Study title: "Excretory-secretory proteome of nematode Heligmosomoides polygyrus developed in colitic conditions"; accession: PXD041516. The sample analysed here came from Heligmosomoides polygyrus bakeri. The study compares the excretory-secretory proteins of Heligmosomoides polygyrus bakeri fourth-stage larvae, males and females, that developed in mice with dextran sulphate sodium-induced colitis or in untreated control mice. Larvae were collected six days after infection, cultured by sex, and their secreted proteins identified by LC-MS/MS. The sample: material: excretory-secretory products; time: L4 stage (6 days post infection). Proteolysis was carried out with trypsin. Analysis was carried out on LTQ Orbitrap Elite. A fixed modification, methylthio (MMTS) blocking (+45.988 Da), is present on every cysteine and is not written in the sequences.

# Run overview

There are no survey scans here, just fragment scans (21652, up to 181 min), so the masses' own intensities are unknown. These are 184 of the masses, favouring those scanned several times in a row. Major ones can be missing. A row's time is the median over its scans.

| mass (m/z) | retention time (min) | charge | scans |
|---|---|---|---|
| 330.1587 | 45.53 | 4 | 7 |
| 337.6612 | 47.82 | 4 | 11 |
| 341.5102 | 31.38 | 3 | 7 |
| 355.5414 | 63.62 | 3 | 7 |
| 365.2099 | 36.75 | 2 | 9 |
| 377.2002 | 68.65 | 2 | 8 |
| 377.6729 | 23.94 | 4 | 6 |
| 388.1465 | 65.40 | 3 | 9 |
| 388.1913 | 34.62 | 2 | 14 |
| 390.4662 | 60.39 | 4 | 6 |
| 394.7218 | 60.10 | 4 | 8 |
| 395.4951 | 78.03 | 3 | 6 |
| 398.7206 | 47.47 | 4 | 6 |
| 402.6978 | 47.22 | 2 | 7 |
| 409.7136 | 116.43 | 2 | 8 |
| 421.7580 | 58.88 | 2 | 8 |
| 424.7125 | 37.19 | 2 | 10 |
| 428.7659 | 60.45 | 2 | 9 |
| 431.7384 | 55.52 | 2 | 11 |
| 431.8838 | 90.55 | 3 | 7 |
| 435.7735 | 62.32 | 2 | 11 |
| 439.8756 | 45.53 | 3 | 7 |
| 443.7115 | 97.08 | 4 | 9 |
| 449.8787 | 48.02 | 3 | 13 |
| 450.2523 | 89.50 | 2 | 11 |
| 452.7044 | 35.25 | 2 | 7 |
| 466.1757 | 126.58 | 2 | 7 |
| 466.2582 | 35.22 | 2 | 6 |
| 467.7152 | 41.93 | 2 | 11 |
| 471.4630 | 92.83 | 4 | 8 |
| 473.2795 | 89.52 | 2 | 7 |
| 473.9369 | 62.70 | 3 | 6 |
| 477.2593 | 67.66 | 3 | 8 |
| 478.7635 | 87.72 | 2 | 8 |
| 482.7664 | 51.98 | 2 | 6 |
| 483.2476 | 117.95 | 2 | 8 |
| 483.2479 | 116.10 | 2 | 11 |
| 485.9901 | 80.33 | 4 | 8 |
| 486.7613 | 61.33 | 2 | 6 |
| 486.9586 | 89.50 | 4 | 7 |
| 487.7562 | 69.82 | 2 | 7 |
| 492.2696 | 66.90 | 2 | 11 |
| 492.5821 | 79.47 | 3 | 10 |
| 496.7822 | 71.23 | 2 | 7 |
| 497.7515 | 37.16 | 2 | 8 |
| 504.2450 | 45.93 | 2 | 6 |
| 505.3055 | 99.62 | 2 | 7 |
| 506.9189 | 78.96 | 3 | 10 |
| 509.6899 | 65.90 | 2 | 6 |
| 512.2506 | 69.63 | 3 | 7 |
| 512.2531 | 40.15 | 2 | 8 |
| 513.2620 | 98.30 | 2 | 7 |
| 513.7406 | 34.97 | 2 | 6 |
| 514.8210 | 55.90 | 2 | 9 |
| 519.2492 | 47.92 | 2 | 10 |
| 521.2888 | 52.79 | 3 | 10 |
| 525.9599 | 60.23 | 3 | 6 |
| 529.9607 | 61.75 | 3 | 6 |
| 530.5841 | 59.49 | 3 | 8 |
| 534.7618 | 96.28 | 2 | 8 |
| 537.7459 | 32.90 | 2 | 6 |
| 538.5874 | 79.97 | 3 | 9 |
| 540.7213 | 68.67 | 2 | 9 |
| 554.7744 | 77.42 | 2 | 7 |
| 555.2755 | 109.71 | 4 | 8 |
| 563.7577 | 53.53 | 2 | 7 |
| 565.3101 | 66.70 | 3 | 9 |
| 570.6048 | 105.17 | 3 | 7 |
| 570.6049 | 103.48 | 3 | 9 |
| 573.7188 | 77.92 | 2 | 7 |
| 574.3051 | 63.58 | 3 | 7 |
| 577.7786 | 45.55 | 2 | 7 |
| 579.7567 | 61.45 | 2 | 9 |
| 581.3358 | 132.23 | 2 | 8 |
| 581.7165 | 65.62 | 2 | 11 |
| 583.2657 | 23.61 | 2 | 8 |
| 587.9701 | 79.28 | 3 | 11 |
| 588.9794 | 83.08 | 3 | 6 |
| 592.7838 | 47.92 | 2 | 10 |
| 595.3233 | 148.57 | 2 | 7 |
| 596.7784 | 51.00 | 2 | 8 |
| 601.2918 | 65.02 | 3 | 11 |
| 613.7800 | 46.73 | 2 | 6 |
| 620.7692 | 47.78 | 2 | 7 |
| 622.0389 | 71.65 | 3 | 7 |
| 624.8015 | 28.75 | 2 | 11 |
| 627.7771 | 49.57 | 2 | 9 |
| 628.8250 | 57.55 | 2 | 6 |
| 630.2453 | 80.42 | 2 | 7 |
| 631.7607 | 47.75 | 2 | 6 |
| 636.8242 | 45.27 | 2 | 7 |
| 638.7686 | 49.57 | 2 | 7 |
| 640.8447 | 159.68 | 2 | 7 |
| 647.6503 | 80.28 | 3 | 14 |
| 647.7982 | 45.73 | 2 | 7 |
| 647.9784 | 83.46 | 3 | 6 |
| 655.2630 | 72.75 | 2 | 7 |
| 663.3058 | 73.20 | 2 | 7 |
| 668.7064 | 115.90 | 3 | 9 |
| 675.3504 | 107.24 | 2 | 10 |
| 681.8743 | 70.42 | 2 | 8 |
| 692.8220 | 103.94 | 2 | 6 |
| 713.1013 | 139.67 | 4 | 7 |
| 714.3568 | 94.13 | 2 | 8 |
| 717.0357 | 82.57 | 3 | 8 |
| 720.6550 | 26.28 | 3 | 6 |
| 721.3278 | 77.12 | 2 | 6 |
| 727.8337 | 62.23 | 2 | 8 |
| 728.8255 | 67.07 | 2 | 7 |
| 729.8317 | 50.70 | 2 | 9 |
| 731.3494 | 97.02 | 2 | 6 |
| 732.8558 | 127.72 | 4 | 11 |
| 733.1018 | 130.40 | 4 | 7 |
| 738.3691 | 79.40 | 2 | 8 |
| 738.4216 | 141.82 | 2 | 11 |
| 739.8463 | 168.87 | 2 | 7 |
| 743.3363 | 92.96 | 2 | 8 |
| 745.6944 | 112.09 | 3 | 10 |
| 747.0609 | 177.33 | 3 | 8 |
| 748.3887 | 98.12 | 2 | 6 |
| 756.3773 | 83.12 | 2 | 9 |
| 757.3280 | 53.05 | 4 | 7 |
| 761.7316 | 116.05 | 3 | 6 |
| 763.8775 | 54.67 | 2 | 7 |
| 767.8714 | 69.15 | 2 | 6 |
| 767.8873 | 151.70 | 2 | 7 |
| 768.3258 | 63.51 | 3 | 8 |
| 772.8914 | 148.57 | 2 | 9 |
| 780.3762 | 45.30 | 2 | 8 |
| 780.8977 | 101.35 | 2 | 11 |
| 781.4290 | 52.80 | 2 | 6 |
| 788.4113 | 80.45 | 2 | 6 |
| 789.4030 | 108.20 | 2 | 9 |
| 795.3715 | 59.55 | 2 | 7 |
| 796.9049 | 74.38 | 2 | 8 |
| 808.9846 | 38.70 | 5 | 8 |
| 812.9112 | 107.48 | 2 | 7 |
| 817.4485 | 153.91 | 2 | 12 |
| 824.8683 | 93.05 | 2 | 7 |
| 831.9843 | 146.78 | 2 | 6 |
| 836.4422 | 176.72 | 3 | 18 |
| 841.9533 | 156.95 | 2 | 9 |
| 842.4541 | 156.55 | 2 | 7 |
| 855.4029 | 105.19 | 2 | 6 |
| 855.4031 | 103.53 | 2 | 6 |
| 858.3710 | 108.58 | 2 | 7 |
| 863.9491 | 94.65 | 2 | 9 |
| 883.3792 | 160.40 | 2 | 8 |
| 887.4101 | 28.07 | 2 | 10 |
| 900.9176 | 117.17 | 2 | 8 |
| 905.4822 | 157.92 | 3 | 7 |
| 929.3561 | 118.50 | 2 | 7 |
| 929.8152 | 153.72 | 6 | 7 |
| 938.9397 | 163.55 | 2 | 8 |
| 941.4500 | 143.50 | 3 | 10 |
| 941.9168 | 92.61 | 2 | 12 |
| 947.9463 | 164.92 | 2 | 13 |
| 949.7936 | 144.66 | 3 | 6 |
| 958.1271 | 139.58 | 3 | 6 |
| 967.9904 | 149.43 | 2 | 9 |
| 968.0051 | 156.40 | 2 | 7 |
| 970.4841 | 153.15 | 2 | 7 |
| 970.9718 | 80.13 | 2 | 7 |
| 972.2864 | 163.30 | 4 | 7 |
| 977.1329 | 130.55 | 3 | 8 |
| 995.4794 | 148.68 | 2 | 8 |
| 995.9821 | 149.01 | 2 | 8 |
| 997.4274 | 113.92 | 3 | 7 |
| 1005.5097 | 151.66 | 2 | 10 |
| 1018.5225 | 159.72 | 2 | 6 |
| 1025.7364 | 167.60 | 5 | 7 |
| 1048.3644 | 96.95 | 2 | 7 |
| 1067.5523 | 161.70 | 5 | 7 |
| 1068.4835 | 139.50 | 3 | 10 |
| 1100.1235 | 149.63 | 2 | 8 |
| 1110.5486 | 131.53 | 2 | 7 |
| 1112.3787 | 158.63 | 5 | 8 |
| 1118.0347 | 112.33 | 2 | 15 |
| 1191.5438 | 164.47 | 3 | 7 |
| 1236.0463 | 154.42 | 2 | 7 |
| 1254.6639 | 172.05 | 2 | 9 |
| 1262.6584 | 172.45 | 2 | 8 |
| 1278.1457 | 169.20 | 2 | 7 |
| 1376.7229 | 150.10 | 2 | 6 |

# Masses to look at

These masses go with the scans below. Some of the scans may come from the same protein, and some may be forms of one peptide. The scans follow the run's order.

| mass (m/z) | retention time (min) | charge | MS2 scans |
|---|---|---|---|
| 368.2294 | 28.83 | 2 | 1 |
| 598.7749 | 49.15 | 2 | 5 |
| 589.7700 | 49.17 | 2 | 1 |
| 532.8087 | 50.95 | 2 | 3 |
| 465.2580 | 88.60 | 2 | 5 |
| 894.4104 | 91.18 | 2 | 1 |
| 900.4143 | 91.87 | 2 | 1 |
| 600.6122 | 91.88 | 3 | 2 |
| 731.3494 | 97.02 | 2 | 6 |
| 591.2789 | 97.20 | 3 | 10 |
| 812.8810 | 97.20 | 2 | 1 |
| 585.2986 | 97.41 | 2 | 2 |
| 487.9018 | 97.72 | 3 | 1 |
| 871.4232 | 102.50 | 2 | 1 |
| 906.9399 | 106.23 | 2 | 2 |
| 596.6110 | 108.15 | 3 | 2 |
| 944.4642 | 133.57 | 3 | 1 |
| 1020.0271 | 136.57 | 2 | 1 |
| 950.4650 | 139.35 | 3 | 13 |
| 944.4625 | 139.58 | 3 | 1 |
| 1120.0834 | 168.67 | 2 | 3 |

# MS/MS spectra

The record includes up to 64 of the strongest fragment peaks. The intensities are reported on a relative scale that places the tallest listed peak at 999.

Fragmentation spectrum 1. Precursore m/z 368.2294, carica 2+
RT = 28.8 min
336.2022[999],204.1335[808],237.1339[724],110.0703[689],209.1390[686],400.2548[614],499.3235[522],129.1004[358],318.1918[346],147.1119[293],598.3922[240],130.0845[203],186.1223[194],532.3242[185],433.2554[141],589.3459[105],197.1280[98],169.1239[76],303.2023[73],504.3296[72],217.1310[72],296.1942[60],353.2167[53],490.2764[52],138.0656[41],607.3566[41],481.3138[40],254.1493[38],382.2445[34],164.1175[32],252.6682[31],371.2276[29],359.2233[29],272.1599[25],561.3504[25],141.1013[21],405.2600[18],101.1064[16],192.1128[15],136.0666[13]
Assigned peaks:
- y1, 147.11
- y2, 204.13
- y3, 303.20
- y4, 400.25
- y5, 499.32
- y6, 598.39
- b2, 237.13
- b3, 336.20
- b4, 433.26
- b4^2+, 217.13
- b5, 532.32
- b6, 589.35
- y1-18, 129.10
- y1-17, 130.08
- y2-18, 186.12
- y4-18, 382.24
- b3-18, 318.19
- a2, 209.14
- a4, 405.26
- a5, 504.33
- a6, 561.35
- precursor-18^2+, 359.22
- internal-VP, 197.13
- internal-PVG, 254.15
- internal-VVP, 296.19
- internal-VPVG, 353.22
- imm K, 101.11
- imm H, 110.07
Match: HVVPVGK
Probability: 99%

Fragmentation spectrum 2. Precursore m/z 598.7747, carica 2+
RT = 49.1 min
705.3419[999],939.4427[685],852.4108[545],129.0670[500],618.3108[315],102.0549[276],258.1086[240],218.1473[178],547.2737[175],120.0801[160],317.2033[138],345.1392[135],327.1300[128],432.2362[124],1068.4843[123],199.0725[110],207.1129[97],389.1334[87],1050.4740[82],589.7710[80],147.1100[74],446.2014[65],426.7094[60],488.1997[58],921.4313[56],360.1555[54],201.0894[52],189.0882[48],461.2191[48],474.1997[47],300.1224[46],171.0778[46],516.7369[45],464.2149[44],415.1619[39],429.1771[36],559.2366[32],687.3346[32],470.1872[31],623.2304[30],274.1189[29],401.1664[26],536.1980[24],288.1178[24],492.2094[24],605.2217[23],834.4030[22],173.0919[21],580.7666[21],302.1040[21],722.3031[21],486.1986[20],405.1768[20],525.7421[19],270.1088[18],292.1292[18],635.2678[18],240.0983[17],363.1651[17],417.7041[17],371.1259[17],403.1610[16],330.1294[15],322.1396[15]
Assigned peaks:
- y2, 218.15
- y5, 547.27
- y6, 618.31
- y7, 705.34
- y8, 852.41
- y8^2+, 426.71
- y9, 939.44
- y10, 1068.48
- b2, 129.07
- b3, 258.11
- b4, 345.14
- b5, 492.21
- y7-18, 687.33
- y8-18, 834.40
- y8-18^2+, 417.70
- y9-18, 921.43
- y9-18^2+, 461.22
- y10-18, 1050.47
- y10-18^2+, 525.74
- b3-18, 240.10
- b4-18, 327.13
- b5-18, 474.20
- a5, 464.21
- precursor-18^2+, 589.77
- internal-AES-18, 270.11
- internal-AES, 288.12
- internal-SFS, 322.14
- internal-DDV, 330.13
- internal-SADD, 389.13
- internal-ADDV, 401.17
- imm E, 102.05
- imm F, 120.08
Match: GAESFSADDVAK
Probability: 99%

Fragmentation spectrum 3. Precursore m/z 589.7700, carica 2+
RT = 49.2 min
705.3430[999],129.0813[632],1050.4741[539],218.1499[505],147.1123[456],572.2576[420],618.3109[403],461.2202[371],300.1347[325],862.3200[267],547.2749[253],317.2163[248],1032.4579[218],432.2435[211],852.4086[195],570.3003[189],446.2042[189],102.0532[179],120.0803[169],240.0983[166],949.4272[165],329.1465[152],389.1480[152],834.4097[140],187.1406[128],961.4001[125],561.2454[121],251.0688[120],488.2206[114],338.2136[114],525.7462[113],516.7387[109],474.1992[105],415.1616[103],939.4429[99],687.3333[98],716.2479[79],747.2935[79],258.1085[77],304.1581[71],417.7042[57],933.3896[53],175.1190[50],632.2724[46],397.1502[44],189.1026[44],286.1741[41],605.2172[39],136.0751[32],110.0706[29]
Against scan 2, this peptide measures about 18.01 Da lighter. Recurring here: that scan's y2, y5, y6, y7, y8 and y9. Moved by the same mass: that scan's b3 to 240.10, b5 to 474.20, y10 to 1050.47.
Assigned peaks:
- y1, 147.11
- y2, 218.15
- y3, 317.22
- y4, 432.24
- y5, 547.27
- y6, 618.31
- y7, 705.34
- y8, 852.41
- y9, 939.44
- y10, 1050.47
- y10^2+, 525.75
- b3, 240.10
- b5, 474.20
- b7, 632.27
- b8, 747.29
- b9, 862.32
- b10, 961.40
- y7-18, 687.33
- y8-18, 834.41
- y8-18^2+, 417.70
- y9-18^2+, 461.22
- y10-18, 1032.46
- y10-18^2+, 516.74
- a5, 446.20
- a10, 933.39
- imm F, 120.08
Match: GAE[-18.0106]SFSADDVAK
Probability: 80%
Not ruled out: GAES[-18.0106]FSADDVAK (prob. 10%)

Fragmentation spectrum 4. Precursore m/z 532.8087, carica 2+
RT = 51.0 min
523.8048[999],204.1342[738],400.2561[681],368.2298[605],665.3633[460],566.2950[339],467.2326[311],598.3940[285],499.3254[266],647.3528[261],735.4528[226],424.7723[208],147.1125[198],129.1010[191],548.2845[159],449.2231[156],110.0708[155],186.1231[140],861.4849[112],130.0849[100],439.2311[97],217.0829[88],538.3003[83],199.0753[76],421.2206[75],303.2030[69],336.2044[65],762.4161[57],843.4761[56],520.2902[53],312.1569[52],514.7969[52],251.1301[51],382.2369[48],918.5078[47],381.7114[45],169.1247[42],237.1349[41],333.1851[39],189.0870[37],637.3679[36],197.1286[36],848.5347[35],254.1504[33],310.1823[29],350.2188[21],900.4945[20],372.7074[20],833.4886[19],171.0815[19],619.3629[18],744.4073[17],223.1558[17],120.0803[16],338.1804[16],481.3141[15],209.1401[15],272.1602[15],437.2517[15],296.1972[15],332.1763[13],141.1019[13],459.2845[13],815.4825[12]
Against scan 1, this peptide measures about 329.16 Da heavier. Shared peaks include that scan's y1, y2, y3, y4, y5 and y6. Moved by the same mass, divided by the ion's charge: that scan's b2 to 566.30 (b5 here), b3 to 665.36 (b6 here), b4 to 762.42 (b7 here), b4^2+ to 381.71 (b7^2+ here), b5 to 861.48 (b8 here).
Assigned peaks:
- y1, 147.11
- y2, 204.13
- y3, 303.20
- y4, 400.26
- y5, 499.33
- y6, 598.39
- y7, 735.45
- y7^2+, 368.23
- y8, 848.53
- y8^2+, 424.77
- b2, 217.08
- b5, 566.30
- b6, 665.36
- b6^2+, 333.19
- b7, 762.42
- b7^2+, 381.71
- b8, 861.48
- b9, 918.51
- y1-18, 129.10
- y1-17, 130.08
- y2-18, 186.12
- y9-18^2+, 459.28
- b3-18, 312.16
- b5-18, 548.28
- b6-18, 647.35
- b7-18, 744.41
- b7-18^2+, 372.71
- b8-18, 843.48
- b9-18, 900.49
- a2, 189.09
- a5, 538.30
- a6, 637.37
- a8, 833.49
- precursor-18^2+, 523.80
- internal-VP, 197.13
- internal-HV-28, 209.14
- internal-HV, 237.13
- internal-PVG, 254.15
- internal-VVP, 296.20
- internal-HVV, 336.20
- internal-SLH, 338.18
- internal-LHV, 350.22
- internal-SLHV, 437.25
- imm H, 110.07
Match: ESLHVVPVGK
Probability: 99%

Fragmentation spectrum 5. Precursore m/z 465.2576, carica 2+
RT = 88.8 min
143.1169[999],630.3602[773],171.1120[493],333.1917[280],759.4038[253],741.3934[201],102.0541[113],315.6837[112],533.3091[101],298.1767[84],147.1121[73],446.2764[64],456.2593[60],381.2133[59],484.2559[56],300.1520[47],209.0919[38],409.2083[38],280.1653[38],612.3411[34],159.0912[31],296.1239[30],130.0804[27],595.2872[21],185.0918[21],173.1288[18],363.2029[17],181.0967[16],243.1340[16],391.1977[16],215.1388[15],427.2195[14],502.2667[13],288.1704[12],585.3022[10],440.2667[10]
Assigned peaks:
- y1, 147.11
- y2, 333.19
- y3, 446.28
- y4, 533.31
- y5, 630.36
- y5^2+, 315.68
- y6, 759.40
- b2, 171.11
- b3, 300.15
- y6-18, 741.39
- a2, 143.12
- internal-PS, 185.09
- internal-LE-28, 215.14
- internal-LE, 243.13
- internal-PSL-18, 280.17
- internal-PSL, 298.18
- internal-LEPS, 427.22
- internal-PSLW, 484.26
- imm E, 102.05
- imm W, 159.09
Match: GLEPSLWK
Probability: 99%

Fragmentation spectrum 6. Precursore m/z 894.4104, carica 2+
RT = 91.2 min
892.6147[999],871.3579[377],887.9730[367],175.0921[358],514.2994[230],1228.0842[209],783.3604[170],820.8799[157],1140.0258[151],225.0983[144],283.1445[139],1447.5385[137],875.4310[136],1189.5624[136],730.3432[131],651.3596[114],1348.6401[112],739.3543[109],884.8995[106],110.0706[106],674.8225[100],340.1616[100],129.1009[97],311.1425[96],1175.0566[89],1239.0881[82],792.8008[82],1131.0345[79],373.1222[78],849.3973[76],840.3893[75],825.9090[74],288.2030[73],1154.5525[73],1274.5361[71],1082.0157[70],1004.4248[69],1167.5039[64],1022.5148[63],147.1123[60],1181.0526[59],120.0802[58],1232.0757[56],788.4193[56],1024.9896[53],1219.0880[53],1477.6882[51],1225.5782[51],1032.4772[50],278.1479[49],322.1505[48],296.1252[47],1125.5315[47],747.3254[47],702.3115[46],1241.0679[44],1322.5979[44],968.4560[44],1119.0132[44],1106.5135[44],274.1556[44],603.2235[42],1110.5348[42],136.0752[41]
Assigned peaks: no ion series assigned
Match: not identified

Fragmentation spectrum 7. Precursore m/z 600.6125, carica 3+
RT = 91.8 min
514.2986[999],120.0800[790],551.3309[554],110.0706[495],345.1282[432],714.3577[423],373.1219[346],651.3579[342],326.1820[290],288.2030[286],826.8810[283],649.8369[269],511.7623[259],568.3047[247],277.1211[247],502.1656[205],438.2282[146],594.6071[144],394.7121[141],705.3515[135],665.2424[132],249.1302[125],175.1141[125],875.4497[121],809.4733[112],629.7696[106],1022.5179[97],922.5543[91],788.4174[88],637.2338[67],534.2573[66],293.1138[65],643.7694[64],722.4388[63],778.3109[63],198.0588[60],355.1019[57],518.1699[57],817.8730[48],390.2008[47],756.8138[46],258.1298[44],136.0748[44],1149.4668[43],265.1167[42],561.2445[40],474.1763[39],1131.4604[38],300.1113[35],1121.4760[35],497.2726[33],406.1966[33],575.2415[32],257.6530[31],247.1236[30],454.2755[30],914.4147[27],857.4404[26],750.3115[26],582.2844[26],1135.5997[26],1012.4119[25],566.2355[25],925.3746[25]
Assigned peaks:
- y2, 288.20
- y4, 514.30
- y4^2+, 257.65
- y5, 651.36
- y5^2+, 326.18
- y6, 788.42
- y6^2+, 394.71
- y7, 875.45
- y7^2+, 438.23
- y8, 1022.52
- y8^2+, 511.76
- b5, 778.31
- b6, 925.37
- b7, 1012.41
- b8, 1149.47
- b8^2+, 575.24
- b9^2+, 643.77
- b11^2+, 756.81
- y4-17, 497.27
- y7-18, 857.44
- b8-18, 1131.46
- b8-18^2+, 566.24
- a5, 750.31
- a8, 1121.48
- precursor-18^3+, 594.61
- internal-YE-28, 265.12
- internal-YE, 293.11
- imm H, 110.07
- imm F, 120.08
- imm Y, 136.07
Match: [+27.9949]-FYEYFFSHHPELR
Probability: 55%

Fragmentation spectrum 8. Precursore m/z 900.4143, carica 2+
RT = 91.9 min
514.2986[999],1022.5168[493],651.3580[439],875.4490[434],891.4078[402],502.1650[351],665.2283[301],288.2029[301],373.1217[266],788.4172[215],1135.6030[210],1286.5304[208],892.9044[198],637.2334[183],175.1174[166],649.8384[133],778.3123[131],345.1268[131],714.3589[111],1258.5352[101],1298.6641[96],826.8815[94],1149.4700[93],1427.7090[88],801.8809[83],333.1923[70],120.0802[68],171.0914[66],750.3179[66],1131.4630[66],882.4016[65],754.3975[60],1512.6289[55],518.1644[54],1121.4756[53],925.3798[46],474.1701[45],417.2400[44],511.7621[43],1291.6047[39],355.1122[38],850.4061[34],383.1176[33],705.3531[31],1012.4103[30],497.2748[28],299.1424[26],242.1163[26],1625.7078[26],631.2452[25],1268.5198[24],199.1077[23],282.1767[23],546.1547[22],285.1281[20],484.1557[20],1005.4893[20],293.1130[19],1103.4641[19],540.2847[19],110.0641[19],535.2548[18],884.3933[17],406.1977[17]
Assigned peaks:
- y1, 175.12
- y2, 288.20
- y4, 514.30
- y5, 651.36
- y6, 788.42
- y7, 875.45
- y8, 1022.52
- y8^2+, 511.76
- b4, 631.25
- b5, 778.31
- b6, 925.38
- b7, 1012.41
- b8, 1149.47
- b9, 1286.53
- b11, 1512.63
- b12, 1625.71
- y4-17, 497.27
- y8-17, 1005.49
- b8-18, 1131.46
- b9-18, 1268.52
- a5, 750.32
- a8, 1121.48
- a9, 1258.54
- precursor-18^2+, 891.41
- internal-YE, 293.11
- imm F, 120.08
Match: [+27.9949]-FYEYFFSHHPELR
Probability: 80%

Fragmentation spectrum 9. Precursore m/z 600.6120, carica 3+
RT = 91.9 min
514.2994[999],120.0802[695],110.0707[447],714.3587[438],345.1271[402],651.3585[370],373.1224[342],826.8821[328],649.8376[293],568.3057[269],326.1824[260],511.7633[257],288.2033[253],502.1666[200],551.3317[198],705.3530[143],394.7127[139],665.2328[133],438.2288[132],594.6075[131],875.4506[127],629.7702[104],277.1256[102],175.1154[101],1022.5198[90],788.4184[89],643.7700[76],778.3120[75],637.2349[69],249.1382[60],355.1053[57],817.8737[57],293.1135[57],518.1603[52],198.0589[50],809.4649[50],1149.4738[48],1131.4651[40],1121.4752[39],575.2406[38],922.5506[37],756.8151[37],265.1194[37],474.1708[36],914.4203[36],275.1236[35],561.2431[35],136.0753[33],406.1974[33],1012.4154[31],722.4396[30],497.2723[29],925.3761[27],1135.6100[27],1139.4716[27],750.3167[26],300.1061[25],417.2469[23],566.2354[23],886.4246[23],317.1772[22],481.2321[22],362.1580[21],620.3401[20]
Assigned peaks:
- y2, 288.20
- y3, 417.25
- y4, 514.30
- y5, 651.36
- y5^2+, 326.18
- y6, 788.42
- y6^2+, 394.71
- y7, 875.45
- y7^2+, 438.23
- y8, 1022.52
- y8^2+, 511.76
- b5, 778.31
- b6, 925.38
- b7, 1012.42
- b8, 1149.47
- b8^2+, 575.24
- b9^2+, 643.77
- b11^2+, 756.82
- y4-17, 497.27
- y4-17^2+, 249.14
- y5-18^2+, 317.18
- b8-18, 1131.47
- b8-18^2+, 566.24
- a5, 750.32
- a8, 1121.48
- precursor-18^3+, 594.61
- internal-YE-28, 265.12
- internal-HH, 275.12
- internal-YE, 293.11
- internal-SHH, 362.16
- imm H, 110.07
- imm F, 120.08
- imm Y, 136.08
Match: [+27.9949]-FYEYFFSHHPELR
Probability: 50%

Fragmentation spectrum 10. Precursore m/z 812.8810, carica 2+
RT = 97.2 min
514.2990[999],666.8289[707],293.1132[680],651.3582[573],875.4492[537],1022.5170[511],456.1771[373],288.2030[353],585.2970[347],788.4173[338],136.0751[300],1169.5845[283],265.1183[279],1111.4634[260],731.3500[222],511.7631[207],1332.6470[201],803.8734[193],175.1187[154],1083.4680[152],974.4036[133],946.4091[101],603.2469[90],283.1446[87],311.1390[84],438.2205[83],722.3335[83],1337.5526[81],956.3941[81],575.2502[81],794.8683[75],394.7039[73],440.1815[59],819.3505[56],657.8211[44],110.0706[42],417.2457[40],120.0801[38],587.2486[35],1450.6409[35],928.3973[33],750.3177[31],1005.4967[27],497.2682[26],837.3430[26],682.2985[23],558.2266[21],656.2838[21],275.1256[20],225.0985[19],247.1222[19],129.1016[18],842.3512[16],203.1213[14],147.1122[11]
Assigned peaks:
- y1, 175.12
- y2, 288.20
- y3, 417.25
- y4, 514.30
- y5, 651.36
- y6, 788.42
- y7, 875.45
- y8, 1022.52
- y8^2+, 511.76
- y9, 1169.58
- y9^2+, 585.30
- y10, 1332.65
- y10^2+, 666.83
- y11^2+, 731.35
- b2, 293.11
- b3, 456.18
- b4, 603.25
- b5, 750.32
- b6, 837.34
- b7, 974.40
- b8, 1111.46
- b10, 1337.55
- b11, 1450.64
- y4-17, 497.27
- y8-17, 1005.50
- y10-18^2+, 657.82
- b7-18, 956.39
- a2, 265.12
- a4, 575.25
- a7, 946.41
- a8, 1083.47
- precursor-18^2+, 803.87
- internal-SH, 225.10
- internal-HH, 275.13
- internal-YF-28, 283.14
- internal-YF, 311.14
- internal-EYF, 440.18
- internal-EYFF, 587.25
- imm H, 110.07
- imm F, 120.08
- imm Y, 136.08
Match: YEYFFSHHPELR
Probability: 99%

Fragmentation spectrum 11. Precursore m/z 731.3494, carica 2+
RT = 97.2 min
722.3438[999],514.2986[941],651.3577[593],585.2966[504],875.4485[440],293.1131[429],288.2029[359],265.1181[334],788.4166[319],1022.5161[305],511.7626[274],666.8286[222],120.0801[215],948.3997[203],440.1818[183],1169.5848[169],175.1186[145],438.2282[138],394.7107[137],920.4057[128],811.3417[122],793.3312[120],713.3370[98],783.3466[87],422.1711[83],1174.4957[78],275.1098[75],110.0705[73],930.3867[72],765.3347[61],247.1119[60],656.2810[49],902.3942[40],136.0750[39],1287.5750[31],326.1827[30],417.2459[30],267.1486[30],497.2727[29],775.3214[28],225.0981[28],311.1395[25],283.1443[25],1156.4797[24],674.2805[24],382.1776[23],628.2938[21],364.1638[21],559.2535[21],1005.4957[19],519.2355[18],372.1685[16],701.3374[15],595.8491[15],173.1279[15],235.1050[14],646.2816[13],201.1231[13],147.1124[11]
Compared with scan 10, this peptide measures about 163.06 Da lighter. Recurring here: that scan's y5, y6, y7, y8, y8^2+, y9, y9^2+ and y10^2+. Shifted by that mass: scan 10's b3 to 293.11 (b2 here), b4 to 440.18 (b3 here), b6 to 674.28 (b5 here), b7 to 811.34 (b6 here), b8 to 948.40 (b7 here).
Assigned peaks:
- y1, 175.12
- y2, 288.20
- y3, 417.25
- y4, 514.30
- y5, 651.36
- y5^2+, 326.18
- y6, 788.42
- y6^2+, 394.71
- y7, 875.45
- y7^2+, 438.23
- y8, 1022.52
- y8^2+, 511.76
- y9, 1169.58
- y9^2+, 585.30
- y10^2+, 666.83
- b2, 293.11
- b3, 440.18
- b5, 674.28
- b6, 811.34
- b7, 948.40
- b9, 1174.50
- b10, 1287.58
- y4-17, 497.27
- y8-17, 1005.50
- b3-18, 422.17
- b6-18, 793.33
- b7-18, 930.39
- b9-18, 1156.48
- a2, 265.12
- a6, 783.35
- a7, 920.41
- precursor-18^2+, 722.34
- internal-SH, 225.10
- internal-YF-28, 283.14
- internal-YF, 311.14
- internal-HPE, 364.16
- internal-FSH, 372.17
- internal-FFS, 382.18
- internal-FFSH, 519.24
- imm H, 110.07
- imm F, 120.08
- imm Y, 136.08
Match: EYFFSHHPELR
Probability: 99%

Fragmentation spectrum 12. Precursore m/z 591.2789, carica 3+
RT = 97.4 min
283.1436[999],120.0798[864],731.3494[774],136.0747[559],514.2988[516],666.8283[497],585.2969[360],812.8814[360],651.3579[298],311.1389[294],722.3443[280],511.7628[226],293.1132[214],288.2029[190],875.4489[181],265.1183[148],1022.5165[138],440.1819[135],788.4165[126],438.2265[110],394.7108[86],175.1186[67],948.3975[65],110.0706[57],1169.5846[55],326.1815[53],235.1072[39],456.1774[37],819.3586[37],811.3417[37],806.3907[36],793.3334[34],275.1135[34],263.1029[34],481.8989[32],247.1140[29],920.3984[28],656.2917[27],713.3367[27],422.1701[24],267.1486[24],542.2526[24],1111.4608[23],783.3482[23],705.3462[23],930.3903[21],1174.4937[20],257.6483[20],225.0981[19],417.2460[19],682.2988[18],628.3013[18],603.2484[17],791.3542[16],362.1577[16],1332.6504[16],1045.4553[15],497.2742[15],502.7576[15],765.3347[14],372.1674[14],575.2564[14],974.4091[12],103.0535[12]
Compared with scan 10, the neutral mass is about 147.07 Da heavier. Recurring here: that scan's y7, y8, y8^2+, y9, y9^2+, y10, y10^2+ and y11^2+. Shifted by that mass: that scan's b2 to 440.18 (b3 here), b3 to 603.25 (b4 here).
Assigned peaks:
- y1, 175.12
- y2, 288.20
- y3, 417.25
- y4, 514.30
- y5, 651.36
- y5^2+, 326.18
- y6, 788.42
- y6^2+, 394.71
- y7, 875.45
- y7^2+, 438.23
- y8, 1022.52
- y8^2+, 511.76
- y9, 1169.58
- y9^2+, 585.30
- y10, 1332.65
- y10^2+, 666.83
- y11^2+, 731.35
- y12^2+, 812.88
- y12^3+, 542.25
- b2, 311.14
- b3, 440.18
- b4, 603.25
- y4-17, 497.27
- y8-18^2+, 502.76
- y11-18^2+, 722.34
- b3-18, 422.17
- a2, 283.14
- internal-SH, 225.10
- internal-FS, 235.11
- internal-YE-28, 265.12
- internal-YE, 293.11
- internal-SHH, 362.16
- internal-FSH, 372.17
- internal-YEY, 456.18
- imm H, 110.07
- imm F, 120.08
- imm Y, 136.07
Match: FYEYFFSHHPELR
Probability: 99%

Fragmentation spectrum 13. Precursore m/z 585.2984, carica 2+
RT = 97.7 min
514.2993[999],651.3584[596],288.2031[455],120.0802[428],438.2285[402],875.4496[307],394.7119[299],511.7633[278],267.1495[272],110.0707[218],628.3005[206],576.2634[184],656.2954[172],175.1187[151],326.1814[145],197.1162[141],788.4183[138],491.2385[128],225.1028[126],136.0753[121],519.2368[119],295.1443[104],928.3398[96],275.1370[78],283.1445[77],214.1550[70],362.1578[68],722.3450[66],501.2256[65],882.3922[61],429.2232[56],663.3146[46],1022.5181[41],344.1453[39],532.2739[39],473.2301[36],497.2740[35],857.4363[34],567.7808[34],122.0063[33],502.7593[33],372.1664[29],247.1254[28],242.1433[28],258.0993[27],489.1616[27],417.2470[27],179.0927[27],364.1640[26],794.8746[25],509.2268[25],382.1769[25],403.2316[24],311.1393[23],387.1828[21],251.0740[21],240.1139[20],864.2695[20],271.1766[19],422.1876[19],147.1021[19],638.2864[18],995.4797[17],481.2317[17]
Relative to scan 11, this peptide measures about 292.10 Da lighter. Recurring here: that scan's y5, y5^2+, y6, y6^2+, y7, y7^2+, y8 and y8^2+. Moved by the same mass: scan 11's b5 to 382.18 (b3 here), b6 to 519.24 (b4 here), b7 to 656.30 (b5 here), b9 to 882.39 (b7 here), b10 to 995.48 (b8 here).
Assigned peaks:
- y1, 175.12
- y2, 288.20
- y3, 417.25
- y4, 514.30
- y5, 651.36
- y5^2+, 326.18
- y6, 788.42
- y6^2+, 394.71
- y7, 875.45
- y7^2+, 438.23
- y8, 1022.52
- y8^2+, 511.76
- b2, 295.14
- b3, 382.18
- b4, 519.24
- b5, 656.30
- b7, 882.39
- b8, 995.48
- y2-17, 271.18
- y4-17, 497.27
- y7-18, 857.44
- y7-18^2+, 429.22
- y8-18^2+, 502.76
- b3-18, 364.16
- b4-18, 501.23
- b5-18, 638.29
- a2, 267.15
- a4, 491.24
- a5, 628.30
- internal-SHH-18, 344.15
- internal-SHH, 362.16
- internal-FSH, 372.17
- internal-FSHH, 509.23
- imm H, 110.07
- imm F, 120.08
Match: FFSHHPELR
Probability: 99%

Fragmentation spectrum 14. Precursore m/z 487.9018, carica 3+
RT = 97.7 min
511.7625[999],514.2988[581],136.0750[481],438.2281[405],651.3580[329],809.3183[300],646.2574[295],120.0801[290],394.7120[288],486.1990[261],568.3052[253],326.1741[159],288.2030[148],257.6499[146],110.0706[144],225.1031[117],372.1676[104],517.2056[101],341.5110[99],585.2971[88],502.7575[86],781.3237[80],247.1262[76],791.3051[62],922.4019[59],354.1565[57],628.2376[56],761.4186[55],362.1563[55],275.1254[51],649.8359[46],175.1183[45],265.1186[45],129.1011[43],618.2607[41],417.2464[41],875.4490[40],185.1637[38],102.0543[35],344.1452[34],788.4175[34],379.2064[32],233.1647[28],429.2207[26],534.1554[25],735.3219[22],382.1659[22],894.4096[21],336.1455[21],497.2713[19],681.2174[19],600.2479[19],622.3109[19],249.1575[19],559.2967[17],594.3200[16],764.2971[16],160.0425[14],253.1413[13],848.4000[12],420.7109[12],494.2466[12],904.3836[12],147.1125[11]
Same neutral mass as scan 11, in a different charge state. The peaks in common include scan 11's y4, y5, y6, y6^2+, y7, y7^2+, y8^2+ and y9^2+.
Assigned peaks:
- y1, 175.12
- y2, 288.20
- y3, 417.25
- y4, 514.30
- y4^2+, 257.65
- y5, 651.36
- y6, 788.42
- y6^2+, 394.71
- y7, 875.45
- y7^2+, 438.23
- y8^2+, 511.76
- y8^3+, 341.51
- y9^2+, 585.30
- y4-17, 497.27
- y7-18^2+, 429.22
- y8-18^2+, 502.76
- a1, 102.05
- a2, 265.12
- internal-HH, 275.13
- internal-SHH-18, 344.15
- internal-FSH-18, 354.16
- internal-SHH, 362.16
- internal-FSH, 372.17
- imm H, 110.07
- imm F, 120.08
- imm Y, 136.08
Match: EYFFSHHPELR
Probability: 99%

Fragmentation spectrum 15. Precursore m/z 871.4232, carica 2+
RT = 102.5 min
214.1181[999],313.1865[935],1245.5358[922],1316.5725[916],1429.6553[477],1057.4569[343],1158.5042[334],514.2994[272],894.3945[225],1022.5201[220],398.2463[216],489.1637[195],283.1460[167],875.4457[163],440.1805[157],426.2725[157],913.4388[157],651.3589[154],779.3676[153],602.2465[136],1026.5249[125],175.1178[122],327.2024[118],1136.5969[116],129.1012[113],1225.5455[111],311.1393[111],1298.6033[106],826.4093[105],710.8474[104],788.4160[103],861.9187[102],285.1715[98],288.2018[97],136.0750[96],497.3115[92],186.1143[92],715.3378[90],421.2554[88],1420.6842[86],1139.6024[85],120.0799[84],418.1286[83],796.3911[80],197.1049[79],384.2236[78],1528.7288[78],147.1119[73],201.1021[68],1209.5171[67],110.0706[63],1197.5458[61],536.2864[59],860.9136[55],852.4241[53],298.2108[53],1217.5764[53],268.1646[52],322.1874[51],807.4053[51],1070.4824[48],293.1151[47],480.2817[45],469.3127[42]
Assigned peaks:
- y1, 175.12
- y2, 322.19
- y3, 421.26
- y4, 536.29
- y6, 779.37
- y7, 894.39
- y8, 1057.46
- y9, 1158.50
- y10, 1245.54
- y11, 1316.57
- y12, 1429.66
- y12^2+, 715.34
- y13, 1528.73
- b2, 214.12
- b3, 313.19
- b4, 426.27
- b5, 497.31
- b5-17, 480.28
- a5, 469.31
- internal-NVL, 327.20
- imm F, 120.08
- imm Y, 136.08
Match: VNVLASTYDNEDVFR
Probability: 99%

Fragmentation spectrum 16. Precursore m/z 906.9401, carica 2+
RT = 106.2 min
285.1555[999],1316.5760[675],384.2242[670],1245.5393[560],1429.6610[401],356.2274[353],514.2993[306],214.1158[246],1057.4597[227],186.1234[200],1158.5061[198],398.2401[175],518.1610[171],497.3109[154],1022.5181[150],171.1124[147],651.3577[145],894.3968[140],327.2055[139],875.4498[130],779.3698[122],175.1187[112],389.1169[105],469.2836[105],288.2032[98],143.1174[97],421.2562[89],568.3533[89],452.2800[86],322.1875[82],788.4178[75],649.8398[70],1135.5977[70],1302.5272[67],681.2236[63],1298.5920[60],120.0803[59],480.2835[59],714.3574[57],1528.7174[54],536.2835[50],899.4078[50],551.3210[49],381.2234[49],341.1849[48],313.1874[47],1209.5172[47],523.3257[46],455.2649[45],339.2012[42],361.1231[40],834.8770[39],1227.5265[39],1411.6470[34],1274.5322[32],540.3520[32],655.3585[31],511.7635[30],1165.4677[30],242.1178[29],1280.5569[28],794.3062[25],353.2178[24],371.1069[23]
Against scan 15, the neutral mass is about 71.03 Da heavier. The peaks in common include scan 15's y6, y7, y8, y9, y10, y11, y12 and y13. Shifted by that mass: that scan's b2 to 285.16 (b3 here), b3 to 384.22 (b4 here), b4 to 497.31 (b5 here).
Assigned peaks:
- y1, 175.12
- y2, 322.19
- y3, 421.26
- y4, 536.28
- y6, 779.37
- y7, 894.40
- y8, 1057.46
- y9, 1158.51
- y10, 1245.54
- y11, 1316.58
- y12, 1429.66
- y13, 1528.72
- b2, 171.11
- b3, 285.16
- b4, 384.22
- b5, 497.31
- y10-18, 1227.53
- y12-18, 1411.65
- b5-17, 480.28
- b6-17, 551.32
- a2, 143.12
- a4, 356.23
- internal-VNV, 313.19
- internal-NVL, 327.21
- internal-NVLA, 398.24
- imm F, 120.08
Match: AVNVLASTYDNEDVFR
Probability: 99%

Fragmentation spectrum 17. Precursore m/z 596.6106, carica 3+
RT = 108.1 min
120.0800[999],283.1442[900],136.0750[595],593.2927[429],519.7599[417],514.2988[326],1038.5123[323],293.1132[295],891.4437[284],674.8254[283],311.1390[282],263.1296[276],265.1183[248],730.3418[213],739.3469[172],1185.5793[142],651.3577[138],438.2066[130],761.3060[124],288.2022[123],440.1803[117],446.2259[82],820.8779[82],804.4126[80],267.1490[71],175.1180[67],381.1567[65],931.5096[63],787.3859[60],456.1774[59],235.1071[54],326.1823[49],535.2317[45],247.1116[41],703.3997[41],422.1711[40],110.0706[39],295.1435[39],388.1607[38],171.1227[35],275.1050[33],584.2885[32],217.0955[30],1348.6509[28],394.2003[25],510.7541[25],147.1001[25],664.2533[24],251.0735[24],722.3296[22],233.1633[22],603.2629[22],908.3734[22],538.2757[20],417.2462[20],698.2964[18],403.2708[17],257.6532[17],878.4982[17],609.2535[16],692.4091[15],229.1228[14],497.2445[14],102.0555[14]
Compared with scan 12, the neutral mass is about 16.00 Da heavier. Shared peaks include that scan's b2, b3, y1, y2, y3, y4, y5 and y5^2+. Shifted by that mass, divided by the ion's charge: that scan's y6 to 804.41, y7 to 891.44, y7^2+ to 446.23, y8 to 1038.51, y8^2+ to 519.76.
Assigned peaks:
- y1, 175.12
- y2, 288.20
- y3, 417.25
- y4, 514.30
- y4^2+, 257.65
- y5, 651.36
- y5^2+, 326.18
- y6, 804.41
- y7, 891.44
- y7^2+, 446.23
- y8, 1038.51
- y8^2+, 519.76
- y9, 1185.58
- y9^2+, 593.29
- y10, 1348.65
- y10^2+, 674.83
- y11^2+, 739.35
- y12^2+, 820.88
- b2, 311.14
- b3, 440.18
- y6-17, 787.39
- y6-17^2+, 394.20
- y8-18^2+, 510.75
- y9-18^2+, 584.29
- y11-18^2+, 730.34
- b3-18, 422.17
- a2, 283.14
- internal-FS-18, 217.10
- internal-FS, 235.11
- internal-YE-28, 265.12
- internal-FF-28, 267.15
- internal-YE-18, 275.11
- internal-YE, 293.11
- internal-FF, 295.14
- internal-FSH[+15.9949], 388.16
- internal-YEY, 456.18
- internal-FFSH[+15.9949], 535.23
- imm E, 102.06
- imm H, 110.07
- imm F, 120.08
- imm Y, 136.08
Match: FYEYFFSH[+15.9949]HPELR
Probability: 90%

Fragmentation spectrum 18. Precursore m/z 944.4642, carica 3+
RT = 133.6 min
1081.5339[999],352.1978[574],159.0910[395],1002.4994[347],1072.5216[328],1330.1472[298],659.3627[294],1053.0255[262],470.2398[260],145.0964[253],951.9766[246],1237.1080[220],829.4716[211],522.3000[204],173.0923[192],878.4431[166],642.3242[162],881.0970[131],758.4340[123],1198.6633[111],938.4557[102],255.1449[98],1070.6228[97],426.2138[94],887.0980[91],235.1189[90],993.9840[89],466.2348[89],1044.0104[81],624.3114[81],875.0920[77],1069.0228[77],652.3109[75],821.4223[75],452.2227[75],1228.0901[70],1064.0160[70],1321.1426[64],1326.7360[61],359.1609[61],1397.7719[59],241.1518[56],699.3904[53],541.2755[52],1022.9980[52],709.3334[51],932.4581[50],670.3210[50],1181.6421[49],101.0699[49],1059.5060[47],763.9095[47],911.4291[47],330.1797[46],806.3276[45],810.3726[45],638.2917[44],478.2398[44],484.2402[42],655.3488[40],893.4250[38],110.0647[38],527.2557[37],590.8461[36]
Assigned peaks:
- y2, 255.14
- y3, 352.20
- y5, 522.30
- y6, 659.36
- y7, 758.43
- y8, 829.47
- y10, 1070.62
- y11, 1198.66
- y12, 1326.74
- y13, 1397.77
- y13^2+, 699.39
- y14^2+, 763.91
- y15^2+, 821.42
- y16^2+, 878.44
- y17^2+, 951.98
- y18^2+, 1002.50
- y19^2+, 1053.03
- y20^2+, 1081.53
- y23^2+, 1237.11
- y24^2+, 1330.15
- y24^3+, 887.10
- b2, 173.09
- b6, 670.32
- y11-17, 1181.64
- y12-17^2+, 655.35
- y18-17^2+, 993.98
- y19-18^2+, 1044.01
- y20-18^2+, 1072.52
- y23-18^2+, 1228.09
- y24-18^2+, 1321.14
- b6-18, 652.31
- b7-18, 709.33
- b8-18, 810.37
- b9-18, 911.43
- a2, 145.10
- a6, 642.32
- precursor-18^3+, 938.46
- internal-PH, 235.12
- imm Q, 101.07
- imm W, 159.09
Match: TAWDT[-18.0106]LGTTFNDEAQQQLAVHGLPHV
Probability: 55%
Not ruled out: TAWD[-18.0106]TLGTTFNDEAQQQLAVHGLPHV (prob. 30%)

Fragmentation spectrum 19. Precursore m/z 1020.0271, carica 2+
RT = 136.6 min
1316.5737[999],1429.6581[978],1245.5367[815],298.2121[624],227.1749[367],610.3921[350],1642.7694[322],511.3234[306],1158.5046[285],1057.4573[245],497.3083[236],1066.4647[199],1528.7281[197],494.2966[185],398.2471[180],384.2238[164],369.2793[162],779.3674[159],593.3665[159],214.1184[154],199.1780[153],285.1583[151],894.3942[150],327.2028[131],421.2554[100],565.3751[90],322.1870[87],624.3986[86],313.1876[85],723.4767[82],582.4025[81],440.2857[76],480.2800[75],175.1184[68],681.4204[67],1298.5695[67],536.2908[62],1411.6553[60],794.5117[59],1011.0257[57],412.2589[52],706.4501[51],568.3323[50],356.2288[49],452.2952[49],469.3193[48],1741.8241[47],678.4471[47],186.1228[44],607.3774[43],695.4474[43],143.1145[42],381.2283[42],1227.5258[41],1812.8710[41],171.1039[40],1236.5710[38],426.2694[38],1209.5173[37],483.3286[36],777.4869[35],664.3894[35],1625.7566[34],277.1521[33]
Against scan 16, the neutral mass is about 226.17 Da heavier. Recurring here: scan 16's y6, y7, y8, y9, y10, y11, y12 and y13. Shifted by that mass: scan 16's b3 to 511.32 (b5 here), b4 to 610.39 (b6 here), b5 to 723.48 (b7 here).
Assigned peaks:
- y1, 175.12
- y2, 322.19
- y3, 421.26
- y6, 779.37
- y7, 894.39
- y8, 1057.46
- y9, 1158.50
- y10, 1245.54
- y11, 1316.57
- y12, 1429.66
- y13, 1528.73
- y14, 1642.77
- y15, 1741.82
- y16, 1812.87
- b2, 227.17
- b3, 298.21
- b5, 511.32
- b6, 610.39
- b7, 723.48
- b8, 794.51
- y10-18, 1227.53
- y11-18, 1298.57
- y12-18, 1411.66
- y14-17, 1625.76
- b5-17, 494.30
- b6-17, 593.37
- b7-17, 706.45
- b8-17, 777.49
- a2, 199.18
- a5, 483.33
- precursor-18^2+, 1011.03
- internal-VN-28, 186.12
- internal-VN, 214.12
- internal-VNV, 313.19
- internal-NVL, 327.20
- internal-AVNV, 384.22
- internal-VNVL, 426.27
Match: LLAVNVLASTYDNEDVFR
Probability: 99%

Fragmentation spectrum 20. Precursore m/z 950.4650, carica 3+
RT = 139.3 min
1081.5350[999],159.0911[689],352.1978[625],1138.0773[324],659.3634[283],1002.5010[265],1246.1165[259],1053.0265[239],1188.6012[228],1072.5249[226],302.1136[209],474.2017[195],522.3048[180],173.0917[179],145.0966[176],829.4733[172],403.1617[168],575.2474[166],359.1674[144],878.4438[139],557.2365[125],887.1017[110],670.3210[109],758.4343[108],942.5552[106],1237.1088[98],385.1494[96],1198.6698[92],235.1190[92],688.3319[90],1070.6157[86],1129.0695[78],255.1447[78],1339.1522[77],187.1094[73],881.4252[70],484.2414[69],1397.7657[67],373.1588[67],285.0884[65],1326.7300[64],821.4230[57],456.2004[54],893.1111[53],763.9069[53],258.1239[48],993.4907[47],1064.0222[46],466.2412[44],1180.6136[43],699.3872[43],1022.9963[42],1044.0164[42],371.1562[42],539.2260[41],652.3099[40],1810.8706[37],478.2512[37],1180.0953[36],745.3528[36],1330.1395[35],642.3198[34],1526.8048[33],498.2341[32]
Assigned peaks:
- y2, 255.14
- y3, 352.20
- y5, 522.30
- y6, 659.36
- y7, 758.43
- y8, 829.47
- y9, 942.56
- y10, 1070.62
- y11, 1198.67
- y12, 1326.73
- y13, 1397.77
- y13^2+, 699.39
- y14, 1526.80
- y14^2+, 763.91
- y15^2+, 821.42
- y16^2+, 878.44
- y18^2+, 1002.50
- y19^2+, 1053.03
- y20^2+, 1081.54
- y21^2+, 1138.08
- y22^2+, 1188.60
- y23^2+, 1246.12
- y24^2+, 1339.15
- y24^3+, 893.11
- b2, 173.09
- b4, 474.20
- b5, 575.25
- b6, 688.33
- b7, 745.35
- y18-18^2+, 993.49
- y19-18^2+, 1044.02
- y20-18^2+, 1072.52
- y21-18^2+, 1129.07
- y22-17^2+, 1180.10
- y23-18^2+, 1237.11
- y24-18^2+, 1330.14
- b5-18, 557.24
- b6-18, 670.32
- a2, 145.10
- internal-PH, 235.12
- internal-AW, 258.12
- internal-WD, 302.11
- internal-WDT-18, 385.15
- internal-WDT, 403.16
- imm W, 159.09
Match: TAWDTLGTTFNDEAQQQLAVHGLPHV
Probability: 99%

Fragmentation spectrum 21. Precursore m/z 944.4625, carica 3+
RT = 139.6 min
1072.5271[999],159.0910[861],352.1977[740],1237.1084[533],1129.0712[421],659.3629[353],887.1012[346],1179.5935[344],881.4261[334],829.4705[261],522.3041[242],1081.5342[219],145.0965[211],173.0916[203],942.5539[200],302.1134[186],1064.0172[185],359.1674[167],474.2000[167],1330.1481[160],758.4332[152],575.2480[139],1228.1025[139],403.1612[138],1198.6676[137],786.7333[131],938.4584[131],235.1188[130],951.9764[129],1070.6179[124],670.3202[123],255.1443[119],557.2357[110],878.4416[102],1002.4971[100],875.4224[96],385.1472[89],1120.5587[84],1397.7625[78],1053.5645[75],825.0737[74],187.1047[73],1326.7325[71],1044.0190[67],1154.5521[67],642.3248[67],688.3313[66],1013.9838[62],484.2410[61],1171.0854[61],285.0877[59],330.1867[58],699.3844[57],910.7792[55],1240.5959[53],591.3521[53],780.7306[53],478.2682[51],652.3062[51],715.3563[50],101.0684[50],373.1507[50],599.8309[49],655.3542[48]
Compared with scan 20, this peptide measures about 18.01 Da lighter. Recurring here: scan 20's y9, y10, y11, y12, y13, y13^2+, y16^2+ and y18^2+. Moved by the same mass, divided by the ion's charge: that scan's y19^2+ to 1044.02, y20^2+ to 1072.53, y21^2+ to 1129.07, y22^2+ to 1179.59, y23^2+ to 1237.11.
Assigned peaks:
- y2, 255.14
- y3, 352.20
- y5, 522.30
- y6, 659.36
- y6^2+, 330.19
- y7, 758.43
- y8, 829.47
- y9, 942.55
- y10, 1070.62
- y11, 1198.67
- y11^2+, 599.83
- y12, 1326.73
- y13, 1397.76
- y13^2+, 699.38
- y16^2+, 878.44
- y17^2+, 951.98
- y18^2+, 1002.50
- y19^2+, 1044.02
- y20^2+, 1072.53
- y21^2+, 1129.07
- y22^2+, 1179.59
- y23^2+, 1237.11
- y23^3+, 825.07
- y24^2+, 1330.15
- y24^3+, 887.10
- y25^3+, 910.78
- b2, 173.09
- b3, 359.17
- b4, 474.20
- b5, 575.25
- b6, 688.33
- b23^2+, 1240.60
- y12-17^2+, 655.35
- y20-17^2+, 1064.02
- y21-17^2+, 1120.56
- y22-17^2+, 1171.09
- y23-18^2+, 1228.10
- b5-18, 557.24
- b6-18, 670.32
- a2, 145.10
- precursor-18^3+, 938.46
- internal-PH, 235.12
- internal-WD, 302.11
- internal-AWD, 373.15
- internal-WDT-18, 385.15
- internal-WDT, 403.16
- imm W, 159.09
Match: TAWDTLGT[-18.0106]TFNDEAQQQLAVHGLPHV
Probability: 80%
Not ruled out: TAWDTLGTT[-18.0106]FNDEAQQQLAVHGLPHV (prob. 10%)

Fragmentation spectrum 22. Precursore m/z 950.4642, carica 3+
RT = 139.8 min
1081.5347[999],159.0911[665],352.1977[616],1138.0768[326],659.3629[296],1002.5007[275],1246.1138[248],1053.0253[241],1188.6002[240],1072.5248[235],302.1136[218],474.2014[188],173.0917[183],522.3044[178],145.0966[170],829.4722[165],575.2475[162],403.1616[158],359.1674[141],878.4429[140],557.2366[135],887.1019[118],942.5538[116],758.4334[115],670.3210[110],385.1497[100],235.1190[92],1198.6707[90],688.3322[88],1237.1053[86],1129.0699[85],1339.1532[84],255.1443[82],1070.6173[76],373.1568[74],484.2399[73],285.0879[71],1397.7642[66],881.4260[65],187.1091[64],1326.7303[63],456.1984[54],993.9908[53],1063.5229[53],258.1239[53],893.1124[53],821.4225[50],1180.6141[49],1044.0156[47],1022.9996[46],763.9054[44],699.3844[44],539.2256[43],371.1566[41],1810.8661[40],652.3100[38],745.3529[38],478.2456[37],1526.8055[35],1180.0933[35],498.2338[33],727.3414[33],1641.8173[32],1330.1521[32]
The same precursor as scan 20. Shared peaks include scan 20's y16^2+, y18^2+, y19^2+, y20^2+, y21^2+, y22^2+, y23^2+ and y24^2+.
Assigned peaks:
- y2, 255.14
- y3, 352.20
- y5, 522.30
- y6, 659.36
- y7, 758.43
- y8, 829.47
- y9, 942.55
- y10, 1070.62
- y11, 1198.67
- y12, 1326.73
- y13, 1397.76
- y13^2+, 699.38
- y14, 1526.81
- y14^2+, 763.91
- y15^2+, 821.42
- y16^2+, 878.44
- y18^2+, 1002.50
- y19^2+, 1053.03
- y20^2+, 1081.53
- y21^2+, 1138.08
- y22^2+, 1188.60
- y23^2+, 1246.11
- y24^2+, 1339.15
- b2, 173.09
- b3, 359.17
- b4, 474.20
- b5, 575.25
- b6, 688.33
- b7, 745.35
- y18-17^2+, 993.99
- y19-18^2+, 1044.02
- y20-18^2+, 1072.52
- y21-18^2+, 1129.07
- y22-17^2+, 1180.09
- y23-18^2+, 1237.11
- y24-18^2+, 1330.15
- b5-18, 557.24
- b6-18, 670.32
- b7-18, 727.34
- a2, 145.10
- internal-PH, 235.12
- internal-AW, 258.12
- internal-WD, 302.11
- internal-WDT-18, 385.15
- internal-WDT, 403.16
- imm W, 159.09
Match: TAWDTLGTTFNDEAQQQLAVHGLPHV
Probability: 99%

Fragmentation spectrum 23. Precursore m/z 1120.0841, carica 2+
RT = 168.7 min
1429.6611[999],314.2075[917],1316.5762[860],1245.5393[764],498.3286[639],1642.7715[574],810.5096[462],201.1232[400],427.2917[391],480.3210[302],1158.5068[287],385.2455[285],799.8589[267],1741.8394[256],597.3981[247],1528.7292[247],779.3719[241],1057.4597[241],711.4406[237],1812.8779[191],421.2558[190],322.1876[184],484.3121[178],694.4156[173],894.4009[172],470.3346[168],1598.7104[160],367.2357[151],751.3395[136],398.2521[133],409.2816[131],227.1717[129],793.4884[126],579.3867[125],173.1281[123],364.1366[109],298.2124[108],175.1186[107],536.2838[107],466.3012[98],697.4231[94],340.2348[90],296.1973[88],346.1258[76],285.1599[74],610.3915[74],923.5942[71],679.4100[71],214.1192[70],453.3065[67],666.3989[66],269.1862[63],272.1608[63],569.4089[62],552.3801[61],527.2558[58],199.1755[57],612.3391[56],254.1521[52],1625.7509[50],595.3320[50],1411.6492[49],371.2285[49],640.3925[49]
Compared with scan 19, this peptide measures about 200.11 Da heavier. Recurring here: that scan's y9, y10, y11, y12, y13, y14, y15 and y16. Shifted by that mass: scan 19's b2 to 427.29 (b4 here), b3 to 498.33 (b5 here), b5 to 711.44 (b7 here), b6 to 810.51 (b8 here), b7 to 923.59 (b9 here).
Assigned peaks:
- y1, 175.12
- y2, 322.19
- y3, 421.26
- y4, 536.28
- y6, 779.37
- y7, 894.40
- y8, 1057.46
- y9, 1158.51
- y10, 1245.54
- y11, 1316.58
- y12, 1429.66
- y13, 1528.73
- y14, 1642.77
- y15, 1741.84
- y16, 1812.88
- b2, 201.12
- b3, 314.21
- b4, 427.29
- b5, 498.33
- b6, 597.40
- b7, 711.44
- b8, 810.51
- b9, 923.59
- y12-18, 1411.65
- y14-17, 1625.75
- b3-18, 296.20
- b4-18, 409.28
- b5-18, 480.32
- b6-18, 579.39
- b7-17, 694.42
- b8-17, 793.49
- a2, 173.13
- a5, 470.33
- internal-VN, 214.12
- internal-LAS-18, 254.15
- internal-LAS, 272.16
- internal-LLA, 298.21
- internal-VLAS, 371.23
Match: SLLLAVNVLASTYDNEDVFR
Probability: 99%

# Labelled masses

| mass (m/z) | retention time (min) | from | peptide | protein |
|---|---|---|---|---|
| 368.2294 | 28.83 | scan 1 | HVVPVGK | GLOBIN domain-containing protein (A0A183FL83) |
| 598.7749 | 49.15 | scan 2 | GAESFSADDVAK | GLOBIN domain-containing protein (A0A183FL83) |
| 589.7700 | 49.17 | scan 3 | GAE[-18.0106]SFSADDVAK (site uncertain) | GLOBIN domain-containing protein (A0A183FL83) |
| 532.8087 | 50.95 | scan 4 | ESLHVVPVGK | GLOBIN domain-containing protein (A0A183FL83) |
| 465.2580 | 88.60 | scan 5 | GLEPSLWK | GLOBIN domain-containing protein (A0A183FL83) |
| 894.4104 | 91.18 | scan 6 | not assigned | - |
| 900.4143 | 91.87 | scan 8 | [+27.9949]-FYEYFFSHHPELR (uncertain) | GLOBIN domain-containing protein (A0A183FL83), if the peptide is right |
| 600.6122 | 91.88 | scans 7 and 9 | [+27.9949]-FYEYFFSHHPELR (uncertain) | GLOBIN domain-containing protein (A0A183FL83), if the peptide is right |
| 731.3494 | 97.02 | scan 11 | EYFFSHHPELR | GLOBIN domain-containing protein (A0A183FL83) |
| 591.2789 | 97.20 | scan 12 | FYEYFFSHHPELR | GLOBIN domain-containing protein (A0A183FL83) |
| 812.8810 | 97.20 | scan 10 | YEYFFSHHPELR | GLOBIN domain-containing protein (A0A183FL83) |
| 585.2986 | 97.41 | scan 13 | FFSHHPELR | GLOBIN domain-containing protein (A0A183FL83) |
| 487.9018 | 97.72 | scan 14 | EYFFSHHPELR | GLOBIN domain-containing protein (A0A183FL83) |
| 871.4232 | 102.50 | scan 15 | VNVLASTYDNEDVFR | GLOBIN domain-containing protein (A0A183FL83) |
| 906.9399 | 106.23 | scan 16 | AVNVLASTYDNEDVFR | GLOBIN domain-containing protein (A0A183FL83) |
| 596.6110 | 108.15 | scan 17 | FYEYFFSH[+15.9949]HPELR | GLOBIN domain-containing protein (A0A183FL83) |
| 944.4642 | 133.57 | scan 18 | TAWDT[-18.0106]LGTTFNDEAQQQLAVHGLPHV (site uncertain) | GLOBIN domain-containing protein (A0A183FL83) |
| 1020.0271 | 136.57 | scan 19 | LLAVNVLASTYDNEDVFR | GLOBIN domain-containing protein (A0A183FL83) |
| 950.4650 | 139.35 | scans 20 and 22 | TAWDTLGTTFNDEAQQQLAVHGLPHV | GLOBIN domain-containing protein (A0A183FL83) |
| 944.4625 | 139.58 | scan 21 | TAWDTLGT[-18.0106]TFNDEAQQQLAVHGLPHV (site uncertain) | GLOBIN domain-containing protein (A0A183FL83) |
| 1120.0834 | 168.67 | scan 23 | SLLLAVNVLASTYDNEDVFR | GLOBIN domain-containing protein (A0A183FL83) |

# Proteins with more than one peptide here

- Scans 1, 2, 3, 4, 5, 10, 11, 12, 13, 14, 15, 16, 17, 18, 19, 20, 21, 22 and 23: 13 peptides of GLOBIN domain-containing protein (HPBE_LOCUS7986, A0A183FL83). These scans cover residues 2-11, 22-34, 39-50, 60-79, 93-100 and 123-148 of its 148 residues. Scans 7, 8 and 9 may belong here too.